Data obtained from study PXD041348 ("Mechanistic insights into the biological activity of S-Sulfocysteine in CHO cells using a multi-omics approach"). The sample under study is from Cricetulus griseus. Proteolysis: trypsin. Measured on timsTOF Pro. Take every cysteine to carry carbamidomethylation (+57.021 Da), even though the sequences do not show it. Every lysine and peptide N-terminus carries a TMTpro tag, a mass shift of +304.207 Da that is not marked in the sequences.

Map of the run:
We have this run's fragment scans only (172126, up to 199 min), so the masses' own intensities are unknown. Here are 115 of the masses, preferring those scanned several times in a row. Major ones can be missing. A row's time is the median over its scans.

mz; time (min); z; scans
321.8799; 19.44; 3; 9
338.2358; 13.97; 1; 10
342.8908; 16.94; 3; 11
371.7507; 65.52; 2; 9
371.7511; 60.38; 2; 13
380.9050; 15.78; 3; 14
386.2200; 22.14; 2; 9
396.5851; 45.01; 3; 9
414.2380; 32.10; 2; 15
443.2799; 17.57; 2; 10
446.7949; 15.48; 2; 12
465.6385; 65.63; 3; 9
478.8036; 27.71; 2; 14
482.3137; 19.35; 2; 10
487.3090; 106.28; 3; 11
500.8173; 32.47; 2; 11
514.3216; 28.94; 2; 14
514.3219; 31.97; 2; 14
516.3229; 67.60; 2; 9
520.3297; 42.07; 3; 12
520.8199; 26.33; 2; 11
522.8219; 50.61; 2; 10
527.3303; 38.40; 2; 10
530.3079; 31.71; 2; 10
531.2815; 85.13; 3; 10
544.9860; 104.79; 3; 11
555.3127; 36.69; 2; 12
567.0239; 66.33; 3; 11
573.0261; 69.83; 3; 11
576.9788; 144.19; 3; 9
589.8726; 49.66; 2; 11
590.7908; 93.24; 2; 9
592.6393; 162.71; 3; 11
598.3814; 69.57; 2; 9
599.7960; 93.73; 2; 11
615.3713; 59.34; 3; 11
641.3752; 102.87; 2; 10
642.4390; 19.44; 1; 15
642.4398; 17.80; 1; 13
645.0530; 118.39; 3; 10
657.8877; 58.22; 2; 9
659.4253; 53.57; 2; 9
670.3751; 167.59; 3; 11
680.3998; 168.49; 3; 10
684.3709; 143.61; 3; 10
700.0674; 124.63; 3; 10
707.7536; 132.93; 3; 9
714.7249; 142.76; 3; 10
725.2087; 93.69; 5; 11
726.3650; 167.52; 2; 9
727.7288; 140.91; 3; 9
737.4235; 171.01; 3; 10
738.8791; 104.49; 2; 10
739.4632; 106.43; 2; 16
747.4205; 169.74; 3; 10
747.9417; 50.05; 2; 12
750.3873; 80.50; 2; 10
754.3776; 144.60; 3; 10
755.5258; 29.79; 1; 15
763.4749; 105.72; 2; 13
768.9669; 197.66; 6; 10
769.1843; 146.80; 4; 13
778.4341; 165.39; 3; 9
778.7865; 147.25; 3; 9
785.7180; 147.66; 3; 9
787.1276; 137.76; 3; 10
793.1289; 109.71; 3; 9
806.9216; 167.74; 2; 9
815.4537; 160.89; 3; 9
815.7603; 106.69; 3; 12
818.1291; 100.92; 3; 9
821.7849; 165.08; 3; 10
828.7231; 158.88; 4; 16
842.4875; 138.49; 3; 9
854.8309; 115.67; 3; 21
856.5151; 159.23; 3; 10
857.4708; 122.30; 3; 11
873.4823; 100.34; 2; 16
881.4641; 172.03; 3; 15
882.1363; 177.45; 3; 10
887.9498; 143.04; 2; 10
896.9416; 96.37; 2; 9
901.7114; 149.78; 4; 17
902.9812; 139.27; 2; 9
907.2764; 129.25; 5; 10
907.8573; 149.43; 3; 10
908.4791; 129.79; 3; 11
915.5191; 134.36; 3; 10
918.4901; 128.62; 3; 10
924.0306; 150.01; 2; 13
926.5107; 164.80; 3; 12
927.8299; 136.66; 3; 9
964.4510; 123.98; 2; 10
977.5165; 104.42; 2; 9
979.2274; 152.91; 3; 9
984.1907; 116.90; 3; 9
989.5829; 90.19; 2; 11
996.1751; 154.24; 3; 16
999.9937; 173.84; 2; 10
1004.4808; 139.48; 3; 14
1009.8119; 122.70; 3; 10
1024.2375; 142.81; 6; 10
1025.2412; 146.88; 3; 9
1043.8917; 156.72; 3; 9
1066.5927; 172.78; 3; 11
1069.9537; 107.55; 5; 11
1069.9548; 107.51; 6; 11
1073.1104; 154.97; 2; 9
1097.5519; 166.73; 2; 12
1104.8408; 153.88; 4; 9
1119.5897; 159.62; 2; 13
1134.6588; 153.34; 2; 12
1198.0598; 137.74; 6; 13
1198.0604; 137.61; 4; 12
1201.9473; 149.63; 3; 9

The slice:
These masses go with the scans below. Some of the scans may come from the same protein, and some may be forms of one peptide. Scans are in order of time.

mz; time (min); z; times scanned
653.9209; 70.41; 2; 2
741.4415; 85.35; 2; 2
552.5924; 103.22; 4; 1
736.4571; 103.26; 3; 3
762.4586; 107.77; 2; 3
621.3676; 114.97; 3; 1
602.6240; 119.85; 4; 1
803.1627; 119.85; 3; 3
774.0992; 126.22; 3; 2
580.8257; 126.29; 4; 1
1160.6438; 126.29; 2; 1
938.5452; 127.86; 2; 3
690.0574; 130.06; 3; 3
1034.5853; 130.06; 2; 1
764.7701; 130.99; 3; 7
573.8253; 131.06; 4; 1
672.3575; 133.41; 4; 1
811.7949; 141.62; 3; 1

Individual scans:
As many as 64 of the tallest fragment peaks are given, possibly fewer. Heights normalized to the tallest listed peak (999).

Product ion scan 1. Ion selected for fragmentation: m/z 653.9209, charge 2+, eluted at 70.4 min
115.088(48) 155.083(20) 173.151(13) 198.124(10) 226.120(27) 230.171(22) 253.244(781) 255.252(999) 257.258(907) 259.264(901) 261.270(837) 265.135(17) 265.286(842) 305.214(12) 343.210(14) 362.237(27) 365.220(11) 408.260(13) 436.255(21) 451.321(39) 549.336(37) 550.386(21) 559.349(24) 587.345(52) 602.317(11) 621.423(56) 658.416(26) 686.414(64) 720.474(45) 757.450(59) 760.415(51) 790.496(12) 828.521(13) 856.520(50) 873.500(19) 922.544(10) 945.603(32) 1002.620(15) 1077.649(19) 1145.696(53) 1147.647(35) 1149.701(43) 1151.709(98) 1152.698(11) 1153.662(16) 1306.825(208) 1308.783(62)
Putative peptide: GPQVAVK
Probability: 90%
Source protein: Neuroblast differentiation-associated protein AHNAK isoform X20 (Ahnak, A0A9J7GVT0)
Explained peaks:
precursor: 1306.825
b4: 686.414
b5: 757.450
y3: 621.423
b3: 587.345
b6: 856.520
y1: 451.321
y6: 945.603
b1: 362.237
a4: 658.416
a3: 559.349
y2: 550.386
a6: 828.521
tag ion: 305.214

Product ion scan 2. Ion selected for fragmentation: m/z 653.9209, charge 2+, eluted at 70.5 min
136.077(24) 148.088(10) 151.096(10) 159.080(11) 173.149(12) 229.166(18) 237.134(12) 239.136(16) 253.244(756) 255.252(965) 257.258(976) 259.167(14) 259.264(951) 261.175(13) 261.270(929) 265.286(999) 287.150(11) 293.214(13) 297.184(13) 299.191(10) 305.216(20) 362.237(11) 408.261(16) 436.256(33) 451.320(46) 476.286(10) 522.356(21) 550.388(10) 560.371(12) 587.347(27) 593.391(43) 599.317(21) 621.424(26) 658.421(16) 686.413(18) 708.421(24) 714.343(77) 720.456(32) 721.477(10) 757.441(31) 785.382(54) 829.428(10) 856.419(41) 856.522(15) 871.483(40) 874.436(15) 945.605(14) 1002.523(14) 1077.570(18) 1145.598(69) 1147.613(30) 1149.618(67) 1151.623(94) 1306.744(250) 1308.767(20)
The same precursor as scan 1 and at about the same time. Shared peaks include that scan's b1, b3, b4, b6, y1, y2, y3 and y6.
Putative peptide: GPQVAVK
Probability: 90%
Source protein: Neuroblast differentiation-associated protein AHNAK isoform X20 (Ahnak, A0A9J7GVT0)
Explained peaks:
y1: 451.320
b3: 587.347
y3: 621.424
tag ion: 305.216
b4: 686.413
a4: 658.421
b6: 856.522
y6: 945.605
b1: 362.237
y2: 550.388

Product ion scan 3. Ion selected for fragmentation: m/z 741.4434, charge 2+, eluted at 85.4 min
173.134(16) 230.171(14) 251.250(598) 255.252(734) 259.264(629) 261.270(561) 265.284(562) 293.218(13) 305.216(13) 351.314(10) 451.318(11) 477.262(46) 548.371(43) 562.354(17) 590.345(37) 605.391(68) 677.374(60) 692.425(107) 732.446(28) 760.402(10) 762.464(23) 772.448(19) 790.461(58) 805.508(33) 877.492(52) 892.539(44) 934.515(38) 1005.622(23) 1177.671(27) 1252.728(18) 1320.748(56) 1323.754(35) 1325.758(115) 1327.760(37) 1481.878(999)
Putative peptide: GDISISGPK
Probability: 90%
Source protein: Neuroblast differentiation-associated protein AHNAK isoform X20 (Ahnak, A0A9J7GVT0)
Explained peaks:
precursor: 1481.878
y4: 692.425
y3: 605.391
b4: 677.374
b5: 790.461
b6: 877.492
b2: 477.262
y6: 892.539
y2: 548.371
b7: 934.515
b3: 590.345
y5: 805.508
a5: 762.464
y7: 1005.622
b5-H2O: 772.448
a3: 562.354
tag ion: 305.216
y1: 451.318

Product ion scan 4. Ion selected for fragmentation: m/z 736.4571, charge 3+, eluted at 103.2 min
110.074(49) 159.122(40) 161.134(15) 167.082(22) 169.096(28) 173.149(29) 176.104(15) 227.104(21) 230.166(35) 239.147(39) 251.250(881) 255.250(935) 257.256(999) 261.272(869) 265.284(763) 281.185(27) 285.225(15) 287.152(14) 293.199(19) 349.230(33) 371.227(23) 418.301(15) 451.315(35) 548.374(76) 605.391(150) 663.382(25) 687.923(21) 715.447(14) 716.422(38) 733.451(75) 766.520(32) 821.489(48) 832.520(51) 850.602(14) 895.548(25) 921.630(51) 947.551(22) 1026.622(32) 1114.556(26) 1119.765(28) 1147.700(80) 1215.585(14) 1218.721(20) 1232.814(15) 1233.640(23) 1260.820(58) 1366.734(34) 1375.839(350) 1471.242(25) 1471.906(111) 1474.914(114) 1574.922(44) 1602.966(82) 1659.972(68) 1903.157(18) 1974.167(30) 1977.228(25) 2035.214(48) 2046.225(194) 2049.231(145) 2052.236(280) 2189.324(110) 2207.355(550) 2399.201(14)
Putative peptide: IKAPELDVQGPK
Probability: 99%
Source protein: Neuroblast differentiation-associated protein AHNAK isoform X20 (Ahnak, A0A9J7GVT0)
Explained peaks:
precursor: 2207.355
b7: 1375.839
y3: 605.391
b8: 1474.914
b9: 1602.966
y2: 548.374
y4: 733.451
b10: 1659.972
b6: 1260.820
b3: 921.630
y5: 832.520
b10-H2O++: 821.489
y4-NH3: 716.422
y1: 451.315
y11++: 895.548
y6: 947.551
a6: 1232.814
b1: 418.301
b2: 850.602

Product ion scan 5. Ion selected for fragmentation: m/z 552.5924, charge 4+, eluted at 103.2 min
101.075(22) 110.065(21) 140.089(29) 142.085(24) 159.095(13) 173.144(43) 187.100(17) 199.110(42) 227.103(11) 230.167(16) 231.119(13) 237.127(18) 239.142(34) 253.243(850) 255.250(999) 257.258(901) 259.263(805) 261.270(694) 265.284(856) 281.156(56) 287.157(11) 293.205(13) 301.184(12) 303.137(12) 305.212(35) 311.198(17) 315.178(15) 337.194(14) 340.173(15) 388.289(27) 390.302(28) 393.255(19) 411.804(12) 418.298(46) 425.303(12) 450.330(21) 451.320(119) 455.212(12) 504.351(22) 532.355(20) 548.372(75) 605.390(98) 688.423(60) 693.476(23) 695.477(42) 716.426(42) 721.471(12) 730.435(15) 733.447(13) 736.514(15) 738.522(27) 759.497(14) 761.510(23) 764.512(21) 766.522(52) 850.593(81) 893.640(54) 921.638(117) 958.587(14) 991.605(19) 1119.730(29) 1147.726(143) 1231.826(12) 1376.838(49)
The same neutral mass as scan 4, in a different charge state and at about the same time. The peaks in common include that scan's b1, b2, b3, y1, y2, y3 and y4.
Putative peptide: IKAPELDVQGPK
Probability: 90%
Source protein: Neuroblast differentiation-associated protein AHNAK isoform X20 (Ahnak, A0A9J7GVT0)
Explained peaks:
b5: 1147.726
y1: 451.320
b3: 921.638
y3: 605.390
b2: 850.593
y2: 548.372
b7++: 688.423
a3: 893.640
b1: 418.298
y4-NH3: 716.426
tag ion: 305.212
a5: 1119.730
a1: 390.302
y4: 733.447

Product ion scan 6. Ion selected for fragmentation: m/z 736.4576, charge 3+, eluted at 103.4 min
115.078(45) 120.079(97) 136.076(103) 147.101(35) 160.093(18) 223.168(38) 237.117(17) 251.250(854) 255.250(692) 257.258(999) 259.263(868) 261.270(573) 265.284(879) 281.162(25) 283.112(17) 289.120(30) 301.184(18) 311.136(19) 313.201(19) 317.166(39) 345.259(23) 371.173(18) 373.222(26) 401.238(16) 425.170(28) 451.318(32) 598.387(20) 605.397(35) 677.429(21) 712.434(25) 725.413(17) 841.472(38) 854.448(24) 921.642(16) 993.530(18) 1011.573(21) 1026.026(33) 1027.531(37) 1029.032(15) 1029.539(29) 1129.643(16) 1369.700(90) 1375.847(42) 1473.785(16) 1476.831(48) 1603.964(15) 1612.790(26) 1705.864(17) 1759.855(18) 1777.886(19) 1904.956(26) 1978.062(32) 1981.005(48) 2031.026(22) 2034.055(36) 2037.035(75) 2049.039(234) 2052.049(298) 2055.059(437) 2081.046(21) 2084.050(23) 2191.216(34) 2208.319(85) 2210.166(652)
The same precursor as scan 4 and at about the same time. Recurring here: scan 4's b3, b7, y1 and y3.
Putative peptide: IKAPELDVQGPK
Probability: 90%
Source protein: Neuroblast differentiation-associated protein AHNAK isoform X20 (Ahnak, A0A9J7GVT0)
Explained peaks:
b7: 1375.847
y3: 605.397
y1: 451.318
b3: 921.642

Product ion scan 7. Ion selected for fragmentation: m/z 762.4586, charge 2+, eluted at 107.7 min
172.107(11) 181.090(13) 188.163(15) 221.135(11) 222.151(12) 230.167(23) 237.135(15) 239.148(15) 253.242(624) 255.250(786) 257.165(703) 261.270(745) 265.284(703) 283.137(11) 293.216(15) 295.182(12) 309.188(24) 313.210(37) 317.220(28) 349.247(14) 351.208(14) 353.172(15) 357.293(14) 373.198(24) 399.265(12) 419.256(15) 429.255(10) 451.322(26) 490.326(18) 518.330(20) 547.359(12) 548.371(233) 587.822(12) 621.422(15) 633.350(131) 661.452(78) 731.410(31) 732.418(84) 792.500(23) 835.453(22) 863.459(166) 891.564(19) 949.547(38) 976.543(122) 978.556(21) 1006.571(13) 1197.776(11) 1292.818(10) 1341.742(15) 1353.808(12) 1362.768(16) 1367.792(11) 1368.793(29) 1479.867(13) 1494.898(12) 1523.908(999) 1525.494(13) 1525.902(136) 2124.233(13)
Putative peptide: GGVDVMLPK
Probability: 90%
Source protein: Neuroblast differentiation-associated protein AHNAK isoform X20 (Ahnak, A0A9J7GVT0)
Explained peaks:
precursor: 1523.908
y2: 548.371
b6: 863.459
b4: 633.350
b7: 976.543
b5: 732.418
y3: 661.452
y1: 451.322
y4: 792.500
y5: 891.564
a3: 490.326
b2: 419.256

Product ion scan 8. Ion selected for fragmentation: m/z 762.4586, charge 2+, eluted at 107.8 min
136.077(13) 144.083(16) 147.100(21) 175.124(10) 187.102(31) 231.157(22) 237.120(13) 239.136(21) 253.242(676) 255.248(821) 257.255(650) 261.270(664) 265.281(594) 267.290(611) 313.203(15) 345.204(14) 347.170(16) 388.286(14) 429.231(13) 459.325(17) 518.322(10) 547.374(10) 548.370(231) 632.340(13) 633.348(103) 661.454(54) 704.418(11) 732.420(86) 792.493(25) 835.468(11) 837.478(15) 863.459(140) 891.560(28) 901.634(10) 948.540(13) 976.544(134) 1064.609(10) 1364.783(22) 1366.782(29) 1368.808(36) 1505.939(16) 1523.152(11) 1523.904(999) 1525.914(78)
Same precursor as scan 7 and at about the same time. The peaks in common include that scan's b4, b5, b6, b7, y2, y3, y4 and y5.
Putative peptide: GGVDVMLPK
Probability: 90%
Source protein: Neuroblast differentiation-associated protein AHNAK isoform X20 (Ahnak, A0A9J7GVT0)
Explained peaks:
precursor: 1523.904
y2: 548.370
b6: 863.459
b7: 976.544
b4: 633.348
b5: 732.420
y3: 661.454
y5: 891.560
y4: 792.493
a7: 948.540
a6: 835.468
a5: 704.418
b3: 518.322

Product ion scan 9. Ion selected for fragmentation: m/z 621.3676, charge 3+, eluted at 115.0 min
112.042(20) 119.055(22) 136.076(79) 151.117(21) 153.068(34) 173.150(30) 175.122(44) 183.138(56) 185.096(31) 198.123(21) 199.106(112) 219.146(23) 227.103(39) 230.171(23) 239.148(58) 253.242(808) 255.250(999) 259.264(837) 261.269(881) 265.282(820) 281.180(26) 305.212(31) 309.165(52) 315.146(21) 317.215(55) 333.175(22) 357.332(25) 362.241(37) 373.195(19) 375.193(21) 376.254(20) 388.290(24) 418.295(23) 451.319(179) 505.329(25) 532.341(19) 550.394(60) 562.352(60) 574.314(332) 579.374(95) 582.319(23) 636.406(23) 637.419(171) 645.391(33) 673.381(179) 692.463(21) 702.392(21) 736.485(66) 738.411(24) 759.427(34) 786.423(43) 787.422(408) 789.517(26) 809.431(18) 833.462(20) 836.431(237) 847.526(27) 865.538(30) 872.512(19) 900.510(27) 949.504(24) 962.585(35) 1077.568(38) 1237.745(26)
Putative peptide: GPDVNLPEVSVK
Probability: 99%
Source protein: Neuroblast differentiation-associated protein AHNAK isoform X20 (Ahnak, A0A9J7GVT0)
Explained peaks:
b5: 787.422
b3: 574.314
b4: 673.381
y1: 451.319
y3: 637.419
y4: 736.485
y2: 550.394
b1: 362.241
y6: 962.585
a5: 759.427
a4: 645.391
tag ion: 305.212
y5: 865.538
y5-H2O: 847.526
b6: 900.510
a6: 872.512

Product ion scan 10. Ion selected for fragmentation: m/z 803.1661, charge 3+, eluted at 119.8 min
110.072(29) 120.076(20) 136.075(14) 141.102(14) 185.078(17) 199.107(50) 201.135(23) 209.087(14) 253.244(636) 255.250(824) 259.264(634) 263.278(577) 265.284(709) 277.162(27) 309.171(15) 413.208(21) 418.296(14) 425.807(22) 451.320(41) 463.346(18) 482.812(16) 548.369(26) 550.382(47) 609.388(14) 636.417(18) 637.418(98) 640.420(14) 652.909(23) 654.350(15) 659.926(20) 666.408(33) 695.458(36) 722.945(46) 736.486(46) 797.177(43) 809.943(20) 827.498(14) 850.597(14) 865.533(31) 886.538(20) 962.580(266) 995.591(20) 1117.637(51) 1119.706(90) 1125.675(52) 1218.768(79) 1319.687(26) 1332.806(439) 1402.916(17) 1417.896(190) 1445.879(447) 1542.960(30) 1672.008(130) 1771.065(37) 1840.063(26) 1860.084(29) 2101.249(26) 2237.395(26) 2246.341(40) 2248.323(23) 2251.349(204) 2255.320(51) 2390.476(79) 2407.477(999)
Relative to scan 9, the neutral mass is about 545.40 Da heavier. Recurring here: scan 9's y1, y2, y3, y4, y5 and y6. Shifted by that mass: scan 9's b3 to 1119.706 (b5 here), b4 to 1218.768 (b6 here), b5 to 1332.806 (b7 here), b6 to 1445.879 (b8 here).
Putative peptide: LKGPDVNLPEVSVK
Probability: 99%
Source protein: Neuroblast differentiation-associated protein AHNAK isoform X20 (Ahnak, A0A9J7GVT0)
Explained peaks:
precursor: 2407.477
b8: 1445.879
b7: 1332.806
y6: 962.580
a8: 1417.896
b10: 1672.008
y3: 637.418
b5: 1119.706
b6: 1218.768
y2: 550.382
y4: 736.486
y1: 451.320
b11: 1771.065
y5: 865.533
b9: 1542.960
b12-H2O: 1840.063
b2++: 425.807
y13++: 995.591
b2: 850.597
b10-H2O++: 827.498
b1: 418.296

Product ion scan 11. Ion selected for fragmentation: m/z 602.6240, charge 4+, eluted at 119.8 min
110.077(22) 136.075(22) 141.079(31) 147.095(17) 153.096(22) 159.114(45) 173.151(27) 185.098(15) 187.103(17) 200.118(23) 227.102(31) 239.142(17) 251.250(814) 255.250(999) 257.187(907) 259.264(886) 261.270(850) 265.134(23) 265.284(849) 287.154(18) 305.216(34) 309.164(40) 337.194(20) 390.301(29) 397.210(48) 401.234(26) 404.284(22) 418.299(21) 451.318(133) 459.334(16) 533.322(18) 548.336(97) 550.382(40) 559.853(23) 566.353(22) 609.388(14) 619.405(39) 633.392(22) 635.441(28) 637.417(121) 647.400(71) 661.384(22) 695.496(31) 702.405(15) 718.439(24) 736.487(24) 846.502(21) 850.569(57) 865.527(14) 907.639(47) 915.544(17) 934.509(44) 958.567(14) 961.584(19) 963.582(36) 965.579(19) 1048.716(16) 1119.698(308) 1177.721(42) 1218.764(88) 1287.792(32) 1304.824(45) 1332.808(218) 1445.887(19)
Same neutral mass as scan 10, in a different charge state and at about the same time. Shared peaks include scan 10's b6, b7, b8, y1, y2, y3, y4 and y5.
Putative peptide: LKGPDVNLPEVSVK
Probability: 90%
Source protein: Neuroblast differentiation-associated protein AHNAK isoform X20 (Ahnak, A0A9J7GVT0)
Explained peaks:
b5: 1119.698
b7: 1332.808
y1: 451.318
y3: 637.417
b6: 1218.764
y2: 550.382
y3-H2O: 619.405
tag ion: 305.216
a1: 390.301
y4: 736.487
b1: 418.299
b8: 1445.887
y10++: 702.405
y5: 865.527

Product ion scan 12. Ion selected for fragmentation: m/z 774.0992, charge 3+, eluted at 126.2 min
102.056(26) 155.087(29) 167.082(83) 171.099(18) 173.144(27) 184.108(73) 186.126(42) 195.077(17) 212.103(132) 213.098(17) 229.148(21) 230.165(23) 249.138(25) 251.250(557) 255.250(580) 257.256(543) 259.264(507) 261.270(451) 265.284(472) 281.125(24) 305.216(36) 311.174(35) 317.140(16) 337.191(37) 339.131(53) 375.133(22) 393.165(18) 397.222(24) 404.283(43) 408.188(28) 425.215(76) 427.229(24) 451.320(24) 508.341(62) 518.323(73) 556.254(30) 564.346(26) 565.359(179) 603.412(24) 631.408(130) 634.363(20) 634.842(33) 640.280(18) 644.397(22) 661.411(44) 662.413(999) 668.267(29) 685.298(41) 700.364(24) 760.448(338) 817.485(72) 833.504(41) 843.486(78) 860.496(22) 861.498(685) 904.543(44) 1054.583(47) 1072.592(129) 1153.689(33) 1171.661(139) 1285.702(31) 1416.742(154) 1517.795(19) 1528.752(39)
Putative peptide: VNIETPNVNMEIPGGK
Probability: 99%
Source protein: Neuroblast differentiation-associated protein AHNAK isoform X20 (Ahnak, A0A9J7GVT0)
Explained peaks:
y4: 662.413
b5: 861.498
b4: 760.448
y3: 565.359
b10: 1416.742
b8: 1171.661
PN internal: 212.103
b3: 631.408
b7: 1072.592
b5-H2O: 843.486
PNVN internal: 425.215
b2: 518.323
PN-CO internal: 184.108
y2: 508.341
b7-H2O: 1054.583
y6: 904.543
b1: 404.283
PNVNME internal: 685.298
a5: 833.504
b11-NH3: 1528.752
tag ion: 305.216
b9: 1285.702
PNVNM internal: 556.254
imm(E): 102.056
a3: 603.412
y1: 451.320
NME internal: 375.133

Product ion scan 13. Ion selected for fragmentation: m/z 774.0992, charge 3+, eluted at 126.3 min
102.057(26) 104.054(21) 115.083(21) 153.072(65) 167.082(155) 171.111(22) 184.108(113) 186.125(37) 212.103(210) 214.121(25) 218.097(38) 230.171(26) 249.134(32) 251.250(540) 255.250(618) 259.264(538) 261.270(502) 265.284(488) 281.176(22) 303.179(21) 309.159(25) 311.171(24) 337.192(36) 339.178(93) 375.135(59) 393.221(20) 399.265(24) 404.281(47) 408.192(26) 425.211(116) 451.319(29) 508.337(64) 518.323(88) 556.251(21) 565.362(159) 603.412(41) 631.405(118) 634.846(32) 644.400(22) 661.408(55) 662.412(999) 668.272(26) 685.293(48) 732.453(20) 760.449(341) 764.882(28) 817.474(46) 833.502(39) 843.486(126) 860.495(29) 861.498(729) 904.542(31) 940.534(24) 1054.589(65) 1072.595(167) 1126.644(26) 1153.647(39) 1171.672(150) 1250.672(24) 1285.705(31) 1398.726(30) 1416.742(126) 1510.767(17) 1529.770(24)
The same precursor as scan 12 and at about the same time. The peaks in common include that scan's b8, b9, b10, y1, y2, y3, y4 and y6.
Putative peptide: VNIETPNVNMEIPGGK
Probability: 99%
Source protein: Neuroblast differentiation-associated protein AHNAK isoform X20 (Ahnak, A0A9J7GVT0)
Explained peaks:
y4: 662.412
b5: 861.498
b4: 760.449
PN internal: 212.103
b7: 1072.595
y3: 565.362
b8: 1171.672
b10: 1416.742
b5-H2O: 843.486
b3: 631.405
PNVN internal: 425.211
PN-CO internal: 184.108
b2: 518.323
b7-H2O: 1054.589
y2: 508.337
NME internal: 375.135
PNVNME internal: 685.293
b1: 404.281
a3: 603.412
b8-H2O: 1153.647
a5: 833.502
b9: 1285.705
y6: 904.542
b10-H2O: 1398.726
y1: 451.319
b6-H2O: 940.534
PNV internal: 311.171
y4-H2O: 644.400
PNVNM internal: 556.251
imm(M): 104.054
a4: 732.453

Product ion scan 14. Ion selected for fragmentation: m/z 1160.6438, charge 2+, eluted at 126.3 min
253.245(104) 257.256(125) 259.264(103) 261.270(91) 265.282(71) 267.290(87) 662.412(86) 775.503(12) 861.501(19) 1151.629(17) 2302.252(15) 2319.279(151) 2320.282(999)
Putative peptide: VNIETPNVNMEIPGGK
Probability: 60%
Source protein: Neuroblast differentiation-associated protein AHNAK isoform X20 (Ahnak, A0A9J7GVT0), if the peptide is right
Explained peaks:
precursor: 2320.282
y4: 662.412
b5: 861.501
precursor-H2O++: 1151.629
y5: 775.503

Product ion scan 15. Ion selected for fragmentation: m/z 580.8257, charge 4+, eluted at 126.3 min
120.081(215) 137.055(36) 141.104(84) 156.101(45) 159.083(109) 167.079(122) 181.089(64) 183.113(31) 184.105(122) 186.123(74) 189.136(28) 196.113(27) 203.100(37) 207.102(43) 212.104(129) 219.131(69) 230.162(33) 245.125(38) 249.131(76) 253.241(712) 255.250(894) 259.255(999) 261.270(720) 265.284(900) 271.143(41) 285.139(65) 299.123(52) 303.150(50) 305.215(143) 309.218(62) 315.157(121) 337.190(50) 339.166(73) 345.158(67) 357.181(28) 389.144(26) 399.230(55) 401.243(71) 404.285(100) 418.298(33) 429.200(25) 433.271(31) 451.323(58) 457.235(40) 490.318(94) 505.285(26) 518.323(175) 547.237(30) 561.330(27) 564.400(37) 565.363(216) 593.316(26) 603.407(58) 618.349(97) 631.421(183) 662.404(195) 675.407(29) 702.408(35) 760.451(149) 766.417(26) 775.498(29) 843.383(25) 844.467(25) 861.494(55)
Same neutral mass as scan 12, at another charge and at about the same time. Shared peaks include that scan's b1, b2, b3, b4, b5, y1, y3 and y4.
Putative peptide: VNIETPNVNMEIPGGK
Probability: 90%
Source protein: Neuroblast differentiation-associated protein AHNAK isoform X20 (Ahnak, A0A9J7GVT0)
Explained peaks:
y3: 565.363
y4: 662.404
b3: 631.421
b2: 518.323
b4: 760.451
tag ion: 305.215
b1: 404.285
y1: 451.323
a3: 603.407
b5: 861.494
y5: 775.498
b5-NH3: 844.467

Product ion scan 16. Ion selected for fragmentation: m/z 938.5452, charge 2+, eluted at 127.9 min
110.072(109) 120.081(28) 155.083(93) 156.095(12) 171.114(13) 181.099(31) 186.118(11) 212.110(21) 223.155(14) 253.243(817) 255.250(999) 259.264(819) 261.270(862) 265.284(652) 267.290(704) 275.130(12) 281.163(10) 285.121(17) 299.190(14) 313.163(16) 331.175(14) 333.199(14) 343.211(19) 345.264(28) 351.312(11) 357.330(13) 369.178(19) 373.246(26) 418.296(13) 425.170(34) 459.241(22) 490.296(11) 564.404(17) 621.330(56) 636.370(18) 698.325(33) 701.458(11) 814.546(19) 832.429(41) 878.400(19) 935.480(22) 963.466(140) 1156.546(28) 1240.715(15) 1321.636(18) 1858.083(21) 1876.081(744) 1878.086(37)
Putative peptide: ISMPDVDLHIK
Probability: 45%
Lower-ranked matches: ISMPDVDLHLK (45%)
I/L variants: identical fragment masses.
Source protein: Neuroblast differentiation-associated protein AHNAK isoform X20 (Ahnak, A0A9J7GVT0)
Explained peaks, assuming the first:
precursor: 1876.081
imm(H): 110.072
y4: 814.546
b3: 636.370
y2: 564.404
y8: 1240.715
b1: 418.296
y3: 701.458

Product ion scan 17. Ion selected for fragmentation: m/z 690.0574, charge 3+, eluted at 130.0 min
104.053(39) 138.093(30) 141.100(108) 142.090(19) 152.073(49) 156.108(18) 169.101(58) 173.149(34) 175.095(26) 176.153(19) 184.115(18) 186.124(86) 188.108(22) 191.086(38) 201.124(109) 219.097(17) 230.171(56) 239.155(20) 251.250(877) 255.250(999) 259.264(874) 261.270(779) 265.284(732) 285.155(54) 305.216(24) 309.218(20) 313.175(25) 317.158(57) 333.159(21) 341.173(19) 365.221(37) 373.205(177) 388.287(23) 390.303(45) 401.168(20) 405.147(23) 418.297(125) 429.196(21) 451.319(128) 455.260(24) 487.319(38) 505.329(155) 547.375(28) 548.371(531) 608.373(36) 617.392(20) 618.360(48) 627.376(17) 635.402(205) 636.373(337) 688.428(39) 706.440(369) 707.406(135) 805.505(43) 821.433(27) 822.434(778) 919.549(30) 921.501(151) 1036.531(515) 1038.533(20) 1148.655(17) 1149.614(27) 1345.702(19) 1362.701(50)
Putative peptide: ISMADVDLNVASPK
Probability: 99%
Source protein: Neuroblast differentiation-associated protein AHNAK isoform X20 (Ahnak, A0A9J7GVT0)
Explained peaks:
b5: 822.434
y2: 548.371
b7: 1036.531
y4: 706.440
b3: 636.373
y3: 635.402
b2: 505.329
b6: 921.501
b4: 707.406
y1: 451.319
b1: 418.297
NVA internal: 285.155
b3-H2O: 618.360
a1: 390.303
y5: 805.505
y4-H2O: 688.428
imm(M): 104.053
b2-H2O: 487.319
a3: 608.373
y6: 919.549
b8: 1149.614
tag ion: 305.216
y3-H2O: 617.392
ADVD internal: 401.168
b10-NH3: 1345.702

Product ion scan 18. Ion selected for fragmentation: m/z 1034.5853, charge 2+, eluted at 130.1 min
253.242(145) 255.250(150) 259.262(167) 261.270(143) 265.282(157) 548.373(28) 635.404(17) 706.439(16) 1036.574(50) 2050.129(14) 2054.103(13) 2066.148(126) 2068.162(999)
The same neutral mass as scan 17, at another charge and at about the same time. The peaks in common include that scan's y2, y3 and y4.
Putative peptide: ISMADVDLNVASPK
Probability: 60%
Source protein: Neuroblast differentiation-associated protein AHNAK isoform X20 (Ahnak, A0A9J7GVT0), if the peptide is right
Explained peaks:
precursor: 2068.162
y2: 548.373
y3: 635.404
y4: 706.439

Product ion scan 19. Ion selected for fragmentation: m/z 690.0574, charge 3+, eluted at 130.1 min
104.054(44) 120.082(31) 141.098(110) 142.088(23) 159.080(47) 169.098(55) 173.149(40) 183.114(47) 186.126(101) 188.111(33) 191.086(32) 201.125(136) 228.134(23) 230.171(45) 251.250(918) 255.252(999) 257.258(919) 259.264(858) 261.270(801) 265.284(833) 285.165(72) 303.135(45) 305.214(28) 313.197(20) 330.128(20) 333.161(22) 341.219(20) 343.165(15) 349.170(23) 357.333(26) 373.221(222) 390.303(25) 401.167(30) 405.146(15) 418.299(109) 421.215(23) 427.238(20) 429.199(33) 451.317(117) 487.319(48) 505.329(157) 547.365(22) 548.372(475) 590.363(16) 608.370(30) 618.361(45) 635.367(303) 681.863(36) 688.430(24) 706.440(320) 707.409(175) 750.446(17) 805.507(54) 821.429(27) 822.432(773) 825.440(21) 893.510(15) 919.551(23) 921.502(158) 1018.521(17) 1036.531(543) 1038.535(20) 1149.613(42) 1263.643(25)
The same precursor as scan 17 and at about the same time. Recurring here: that scan's b6, b7, b8, y1, y2, y4, y5 and y6.
Putative peptide: ISMADVDLNVASPK
Probability: 99%
Source protein: Neuroblast differentiation-associated protein AHNAK isoform X20 (Ahnak, A0A9J7GVT0)
Explained peaks:
b5: 822.432
b7: 1036.531
y2: 548.372
y4: 706.440
b4: 707.409
b6: 921.502
b2: 505.329
y1: 451.317
b1: 418.299
y5: 805.507
b2-H2O: 487.319
b3-H2O: 618.361
imm(M): 104.054
b8: 1149.613
a3: 608.370
ADVD internal: 401.167
tag ion: 305.214
b9: 1263.643
a1: 390.303
y4-H2O: 688.430
y6: 919.551
DVD internal: 330.128
b7-H2O: 1018.521
SMAD internal: 405.146
a6: 893.510

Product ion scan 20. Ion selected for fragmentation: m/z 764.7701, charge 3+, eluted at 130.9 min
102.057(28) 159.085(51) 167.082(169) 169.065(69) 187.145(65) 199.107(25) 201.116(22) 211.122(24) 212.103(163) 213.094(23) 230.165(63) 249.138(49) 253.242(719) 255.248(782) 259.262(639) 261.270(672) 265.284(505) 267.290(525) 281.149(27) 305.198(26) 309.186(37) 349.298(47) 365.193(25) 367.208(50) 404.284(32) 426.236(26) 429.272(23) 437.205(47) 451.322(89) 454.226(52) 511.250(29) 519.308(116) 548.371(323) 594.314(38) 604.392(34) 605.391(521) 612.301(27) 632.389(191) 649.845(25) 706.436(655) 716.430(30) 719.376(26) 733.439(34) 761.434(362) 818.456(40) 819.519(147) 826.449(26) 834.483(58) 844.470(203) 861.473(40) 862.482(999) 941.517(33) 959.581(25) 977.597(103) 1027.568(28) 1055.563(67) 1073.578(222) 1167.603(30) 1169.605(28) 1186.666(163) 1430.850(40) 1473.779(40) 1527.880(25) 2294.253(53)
Putative peptide: VDIETPNLEGTLTGPK
Probability: 99%
Source protein: Neuroblast differentiation-associated protein AHNAK isoform X20 (Ahnak, A0A9J7GVT0)
Explained peaks:
b5: 862.482
y4: 706.436
y3: 605.391
b4: 761.434
y2: 548.371
b7: 1073.578
b5-H2O: 844.470
b3: 632.389
b8: 1186.666
PN internal: 212.103
y5: 819.519
b2: 519.308
y7: 977.597
y1: 451.322
b7-H2O: 1055.563
a5: 834.483
PNLE internal: 454.226
b11: 1473.779
a3: 604.392
a4: 733.439
b6-H2O: 941.517
b1: 404.284
PNLEG internal: 511.250
PNLEGT internal: 612.301
TPNL internal: 426.236
TP internal: 199.107
y7-H2O: 959.581

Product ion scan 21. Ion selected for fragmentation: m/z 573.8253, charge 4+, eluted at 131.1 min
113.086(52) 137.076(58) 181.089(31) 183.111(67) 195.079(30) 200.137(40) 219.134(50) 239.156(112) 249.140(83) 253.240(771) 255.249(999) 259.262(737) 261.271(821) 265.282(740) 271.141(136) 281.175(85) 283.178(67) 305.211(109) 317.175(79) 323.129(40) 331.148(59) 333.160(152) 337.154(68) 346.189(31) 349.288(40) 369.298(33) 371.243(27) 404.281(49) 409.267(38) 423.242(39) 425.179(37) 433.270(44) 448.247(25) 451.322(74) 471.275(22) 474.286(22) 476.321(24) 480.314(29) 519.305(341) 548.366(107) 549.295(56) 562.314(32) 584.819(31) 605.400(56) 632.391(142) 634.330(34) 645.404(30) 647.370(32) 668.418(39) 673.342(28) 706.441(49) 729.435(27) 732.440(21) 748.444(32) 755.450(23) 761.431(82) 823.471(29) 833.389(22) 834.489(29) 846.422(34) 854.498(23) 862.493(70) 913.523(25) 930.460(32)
Same neutral mass as scan 20, in a different charge state and at about the same time. The peaks in common include that scan's b2, b3, b4, b5, y1, y2, y3 and y4.
Putative peptide: VDIETPNLEGTLTGPK
Probability: 90%
Source protein: Neuroblast differentiation-associated protein AHNAK isoform X20 (Ahnak, A0A9J7GVT0)
Explained peaks:
b2: 519.305
b3: 632.391
tag ion: 305.211
y2: 548.366
b4: 761.431
y1: 451.322
b5: 862.493
y3: 605.400
b1: 404.281
y4: 706.441
a5: 834.489

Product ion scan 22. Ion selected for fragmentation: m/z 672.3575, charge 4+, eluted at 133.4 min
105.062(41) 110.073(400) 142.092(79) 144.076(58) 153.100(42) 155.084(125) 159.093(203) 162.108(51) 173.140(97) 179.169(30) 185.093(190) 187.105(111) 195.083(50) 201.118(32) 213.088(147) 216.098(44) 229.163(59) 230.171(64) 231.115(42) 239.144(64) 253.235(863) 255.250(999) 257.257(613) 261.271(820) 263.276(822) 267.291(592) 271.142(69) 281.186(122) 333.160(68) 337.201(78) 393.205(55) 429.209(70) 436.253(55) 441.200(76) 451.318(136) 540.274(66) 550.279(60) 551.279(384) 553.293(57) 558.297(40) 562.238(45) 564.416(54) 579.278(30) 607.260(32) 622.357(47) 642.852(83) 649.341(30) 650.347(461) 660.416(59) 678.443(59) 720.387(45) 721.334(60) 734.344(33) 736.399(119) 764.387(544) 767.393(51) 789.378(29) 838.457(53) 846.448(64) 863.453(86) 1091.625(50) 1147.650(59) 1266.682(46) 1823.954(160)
Putative peptide: MDVNVPDVEVHGPEWNLK
Probability: 99%
Source protein: Neuroblast differentiation-associated protein AHNAK isoform X20 (Ahnak, A0A9J7GVT0)
Explained peaks:
b4: 764.387
b3: 650.347
imm(H): 110.073
b2: 551.279
imm(W): 159.093
y13: 1823.954
y1: 451.318
a4: 736.399
b5: 863.453
y8++: 642.852
y3: 678.443
b1: 436.253
a3: 622.357
y8-H2O: 1266.682

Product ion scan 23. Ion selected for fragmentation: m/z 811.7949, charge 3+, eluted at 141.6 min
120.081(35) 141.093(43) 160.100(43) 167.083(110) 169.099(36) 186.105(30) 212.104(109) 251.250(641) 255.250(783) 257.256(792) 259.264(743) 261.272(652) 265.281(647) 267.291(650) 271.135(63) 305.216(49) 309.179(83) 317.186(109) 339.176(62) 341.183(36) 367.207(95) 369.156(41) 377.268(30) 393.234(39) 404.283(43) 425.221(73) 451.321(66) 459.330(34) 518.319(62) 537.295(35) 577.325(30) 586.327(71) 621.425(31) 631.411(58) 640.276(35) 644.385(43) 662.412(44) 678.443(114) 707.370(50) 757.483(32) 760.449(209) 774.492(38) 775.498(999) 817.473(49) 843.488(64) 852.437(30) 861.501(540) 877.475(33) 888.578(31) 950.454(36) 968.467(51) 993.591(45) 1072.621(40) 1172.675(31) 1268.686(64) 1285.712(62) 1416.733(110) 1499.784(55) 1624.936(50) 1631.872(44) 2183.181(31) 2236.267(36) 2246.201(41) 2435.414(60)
Relative to scan 12, this peptide measures about 113.09 Da heavier. Shared peaks include scan 12's b1, b2, b3, b4, b5, b9 and b10. Moved by the same mass: scan 12's y2 to 621.425 (y3 here), y3 to 678.443 (y4 here), y4 to 775.498 (y5 here).
Putative peptide: VNIETPNVNMEIPGGKL
Probability: 99%
Source protein: Neuroblast differentiation-associated protein AHNAK isoform X20 (Ahnak, A0A9J7GVT0)
Explained peaks:
y5: 775.498
b5: 861.501
b4: 760.449
y4: 678.443
b10: 1416.733
PGG internal: 212.104
b9-NH3: 1268.686
b5-H2O: 843.488
b2: 518.319
b9: 1285.712
b3: 631.411
tag ion: 305.216
b1: 404.283
y3: 621.425
y6: 888.578

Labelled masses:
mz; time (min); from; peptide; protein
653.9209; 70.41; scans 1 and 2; GPQVAVK; Ahnak
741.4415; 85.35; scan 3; GDISISGPK; Ahnak
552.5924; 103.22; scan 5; IKAPELDVQGPK; Ahnak
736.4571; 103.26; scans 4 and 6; IKAPELDVQGPK; Ahnak
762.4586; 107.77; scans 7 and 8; GGVDVMLPK; Ahnak
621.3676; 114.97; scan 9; GPDVNLPEVSVK; Ahnak
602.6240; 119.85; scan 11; LKGPDVNLPEVSVK; Ahnak
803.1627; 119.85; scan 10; LKGPDVNLPEVSVK; Ahnak
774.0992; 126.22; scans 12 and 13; VNIETPNVNMEIPGGK; Ahnak
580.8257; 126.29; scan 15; VNIETPNVNMEIPGGK; Ahnak
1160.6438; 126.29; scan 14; VNIETPNVNMEIPGGK (uncertain); Ahnak, if the peptide is right
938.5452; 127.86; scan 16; ISMPDVDLHIK (I or L uncertain); Ahnak
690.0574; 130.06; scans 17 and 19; ISMADVDLNVASPK; Ahnak
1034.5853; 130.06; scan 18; ISMADVDLNVASPK (uncertain); Ahnak, if the peptide is right
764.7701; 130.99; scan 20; VDIETPNLEGTLTGPK; Ahnak
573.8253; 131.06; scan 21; VDIETPNLEGTLTGPK; Ahnak
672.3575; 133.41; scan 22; MDVNVPDVEVHGPEWNLK; Ahnak
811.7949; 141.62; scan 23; VNIETPNVNMEIPGGKL; Ahnak

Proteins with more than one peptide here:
- Scans 1, 2, 3, 4, 5, 6, 7, 8, 9, 10, 11, 12, 13, 15, 16, 17, 19, 20, 21, 22 and 23: 12 peptides of Neuroblast differentiation-associated protein AHNAK isoform X20 (Ahnak, A0A9J7GVT0). These scans cover residues 533-539, 543-558, 571-584, 587-595, 600-629, 657-695 and 699-709 of its 5551 residues. Scans 14 and 18 may belong here too.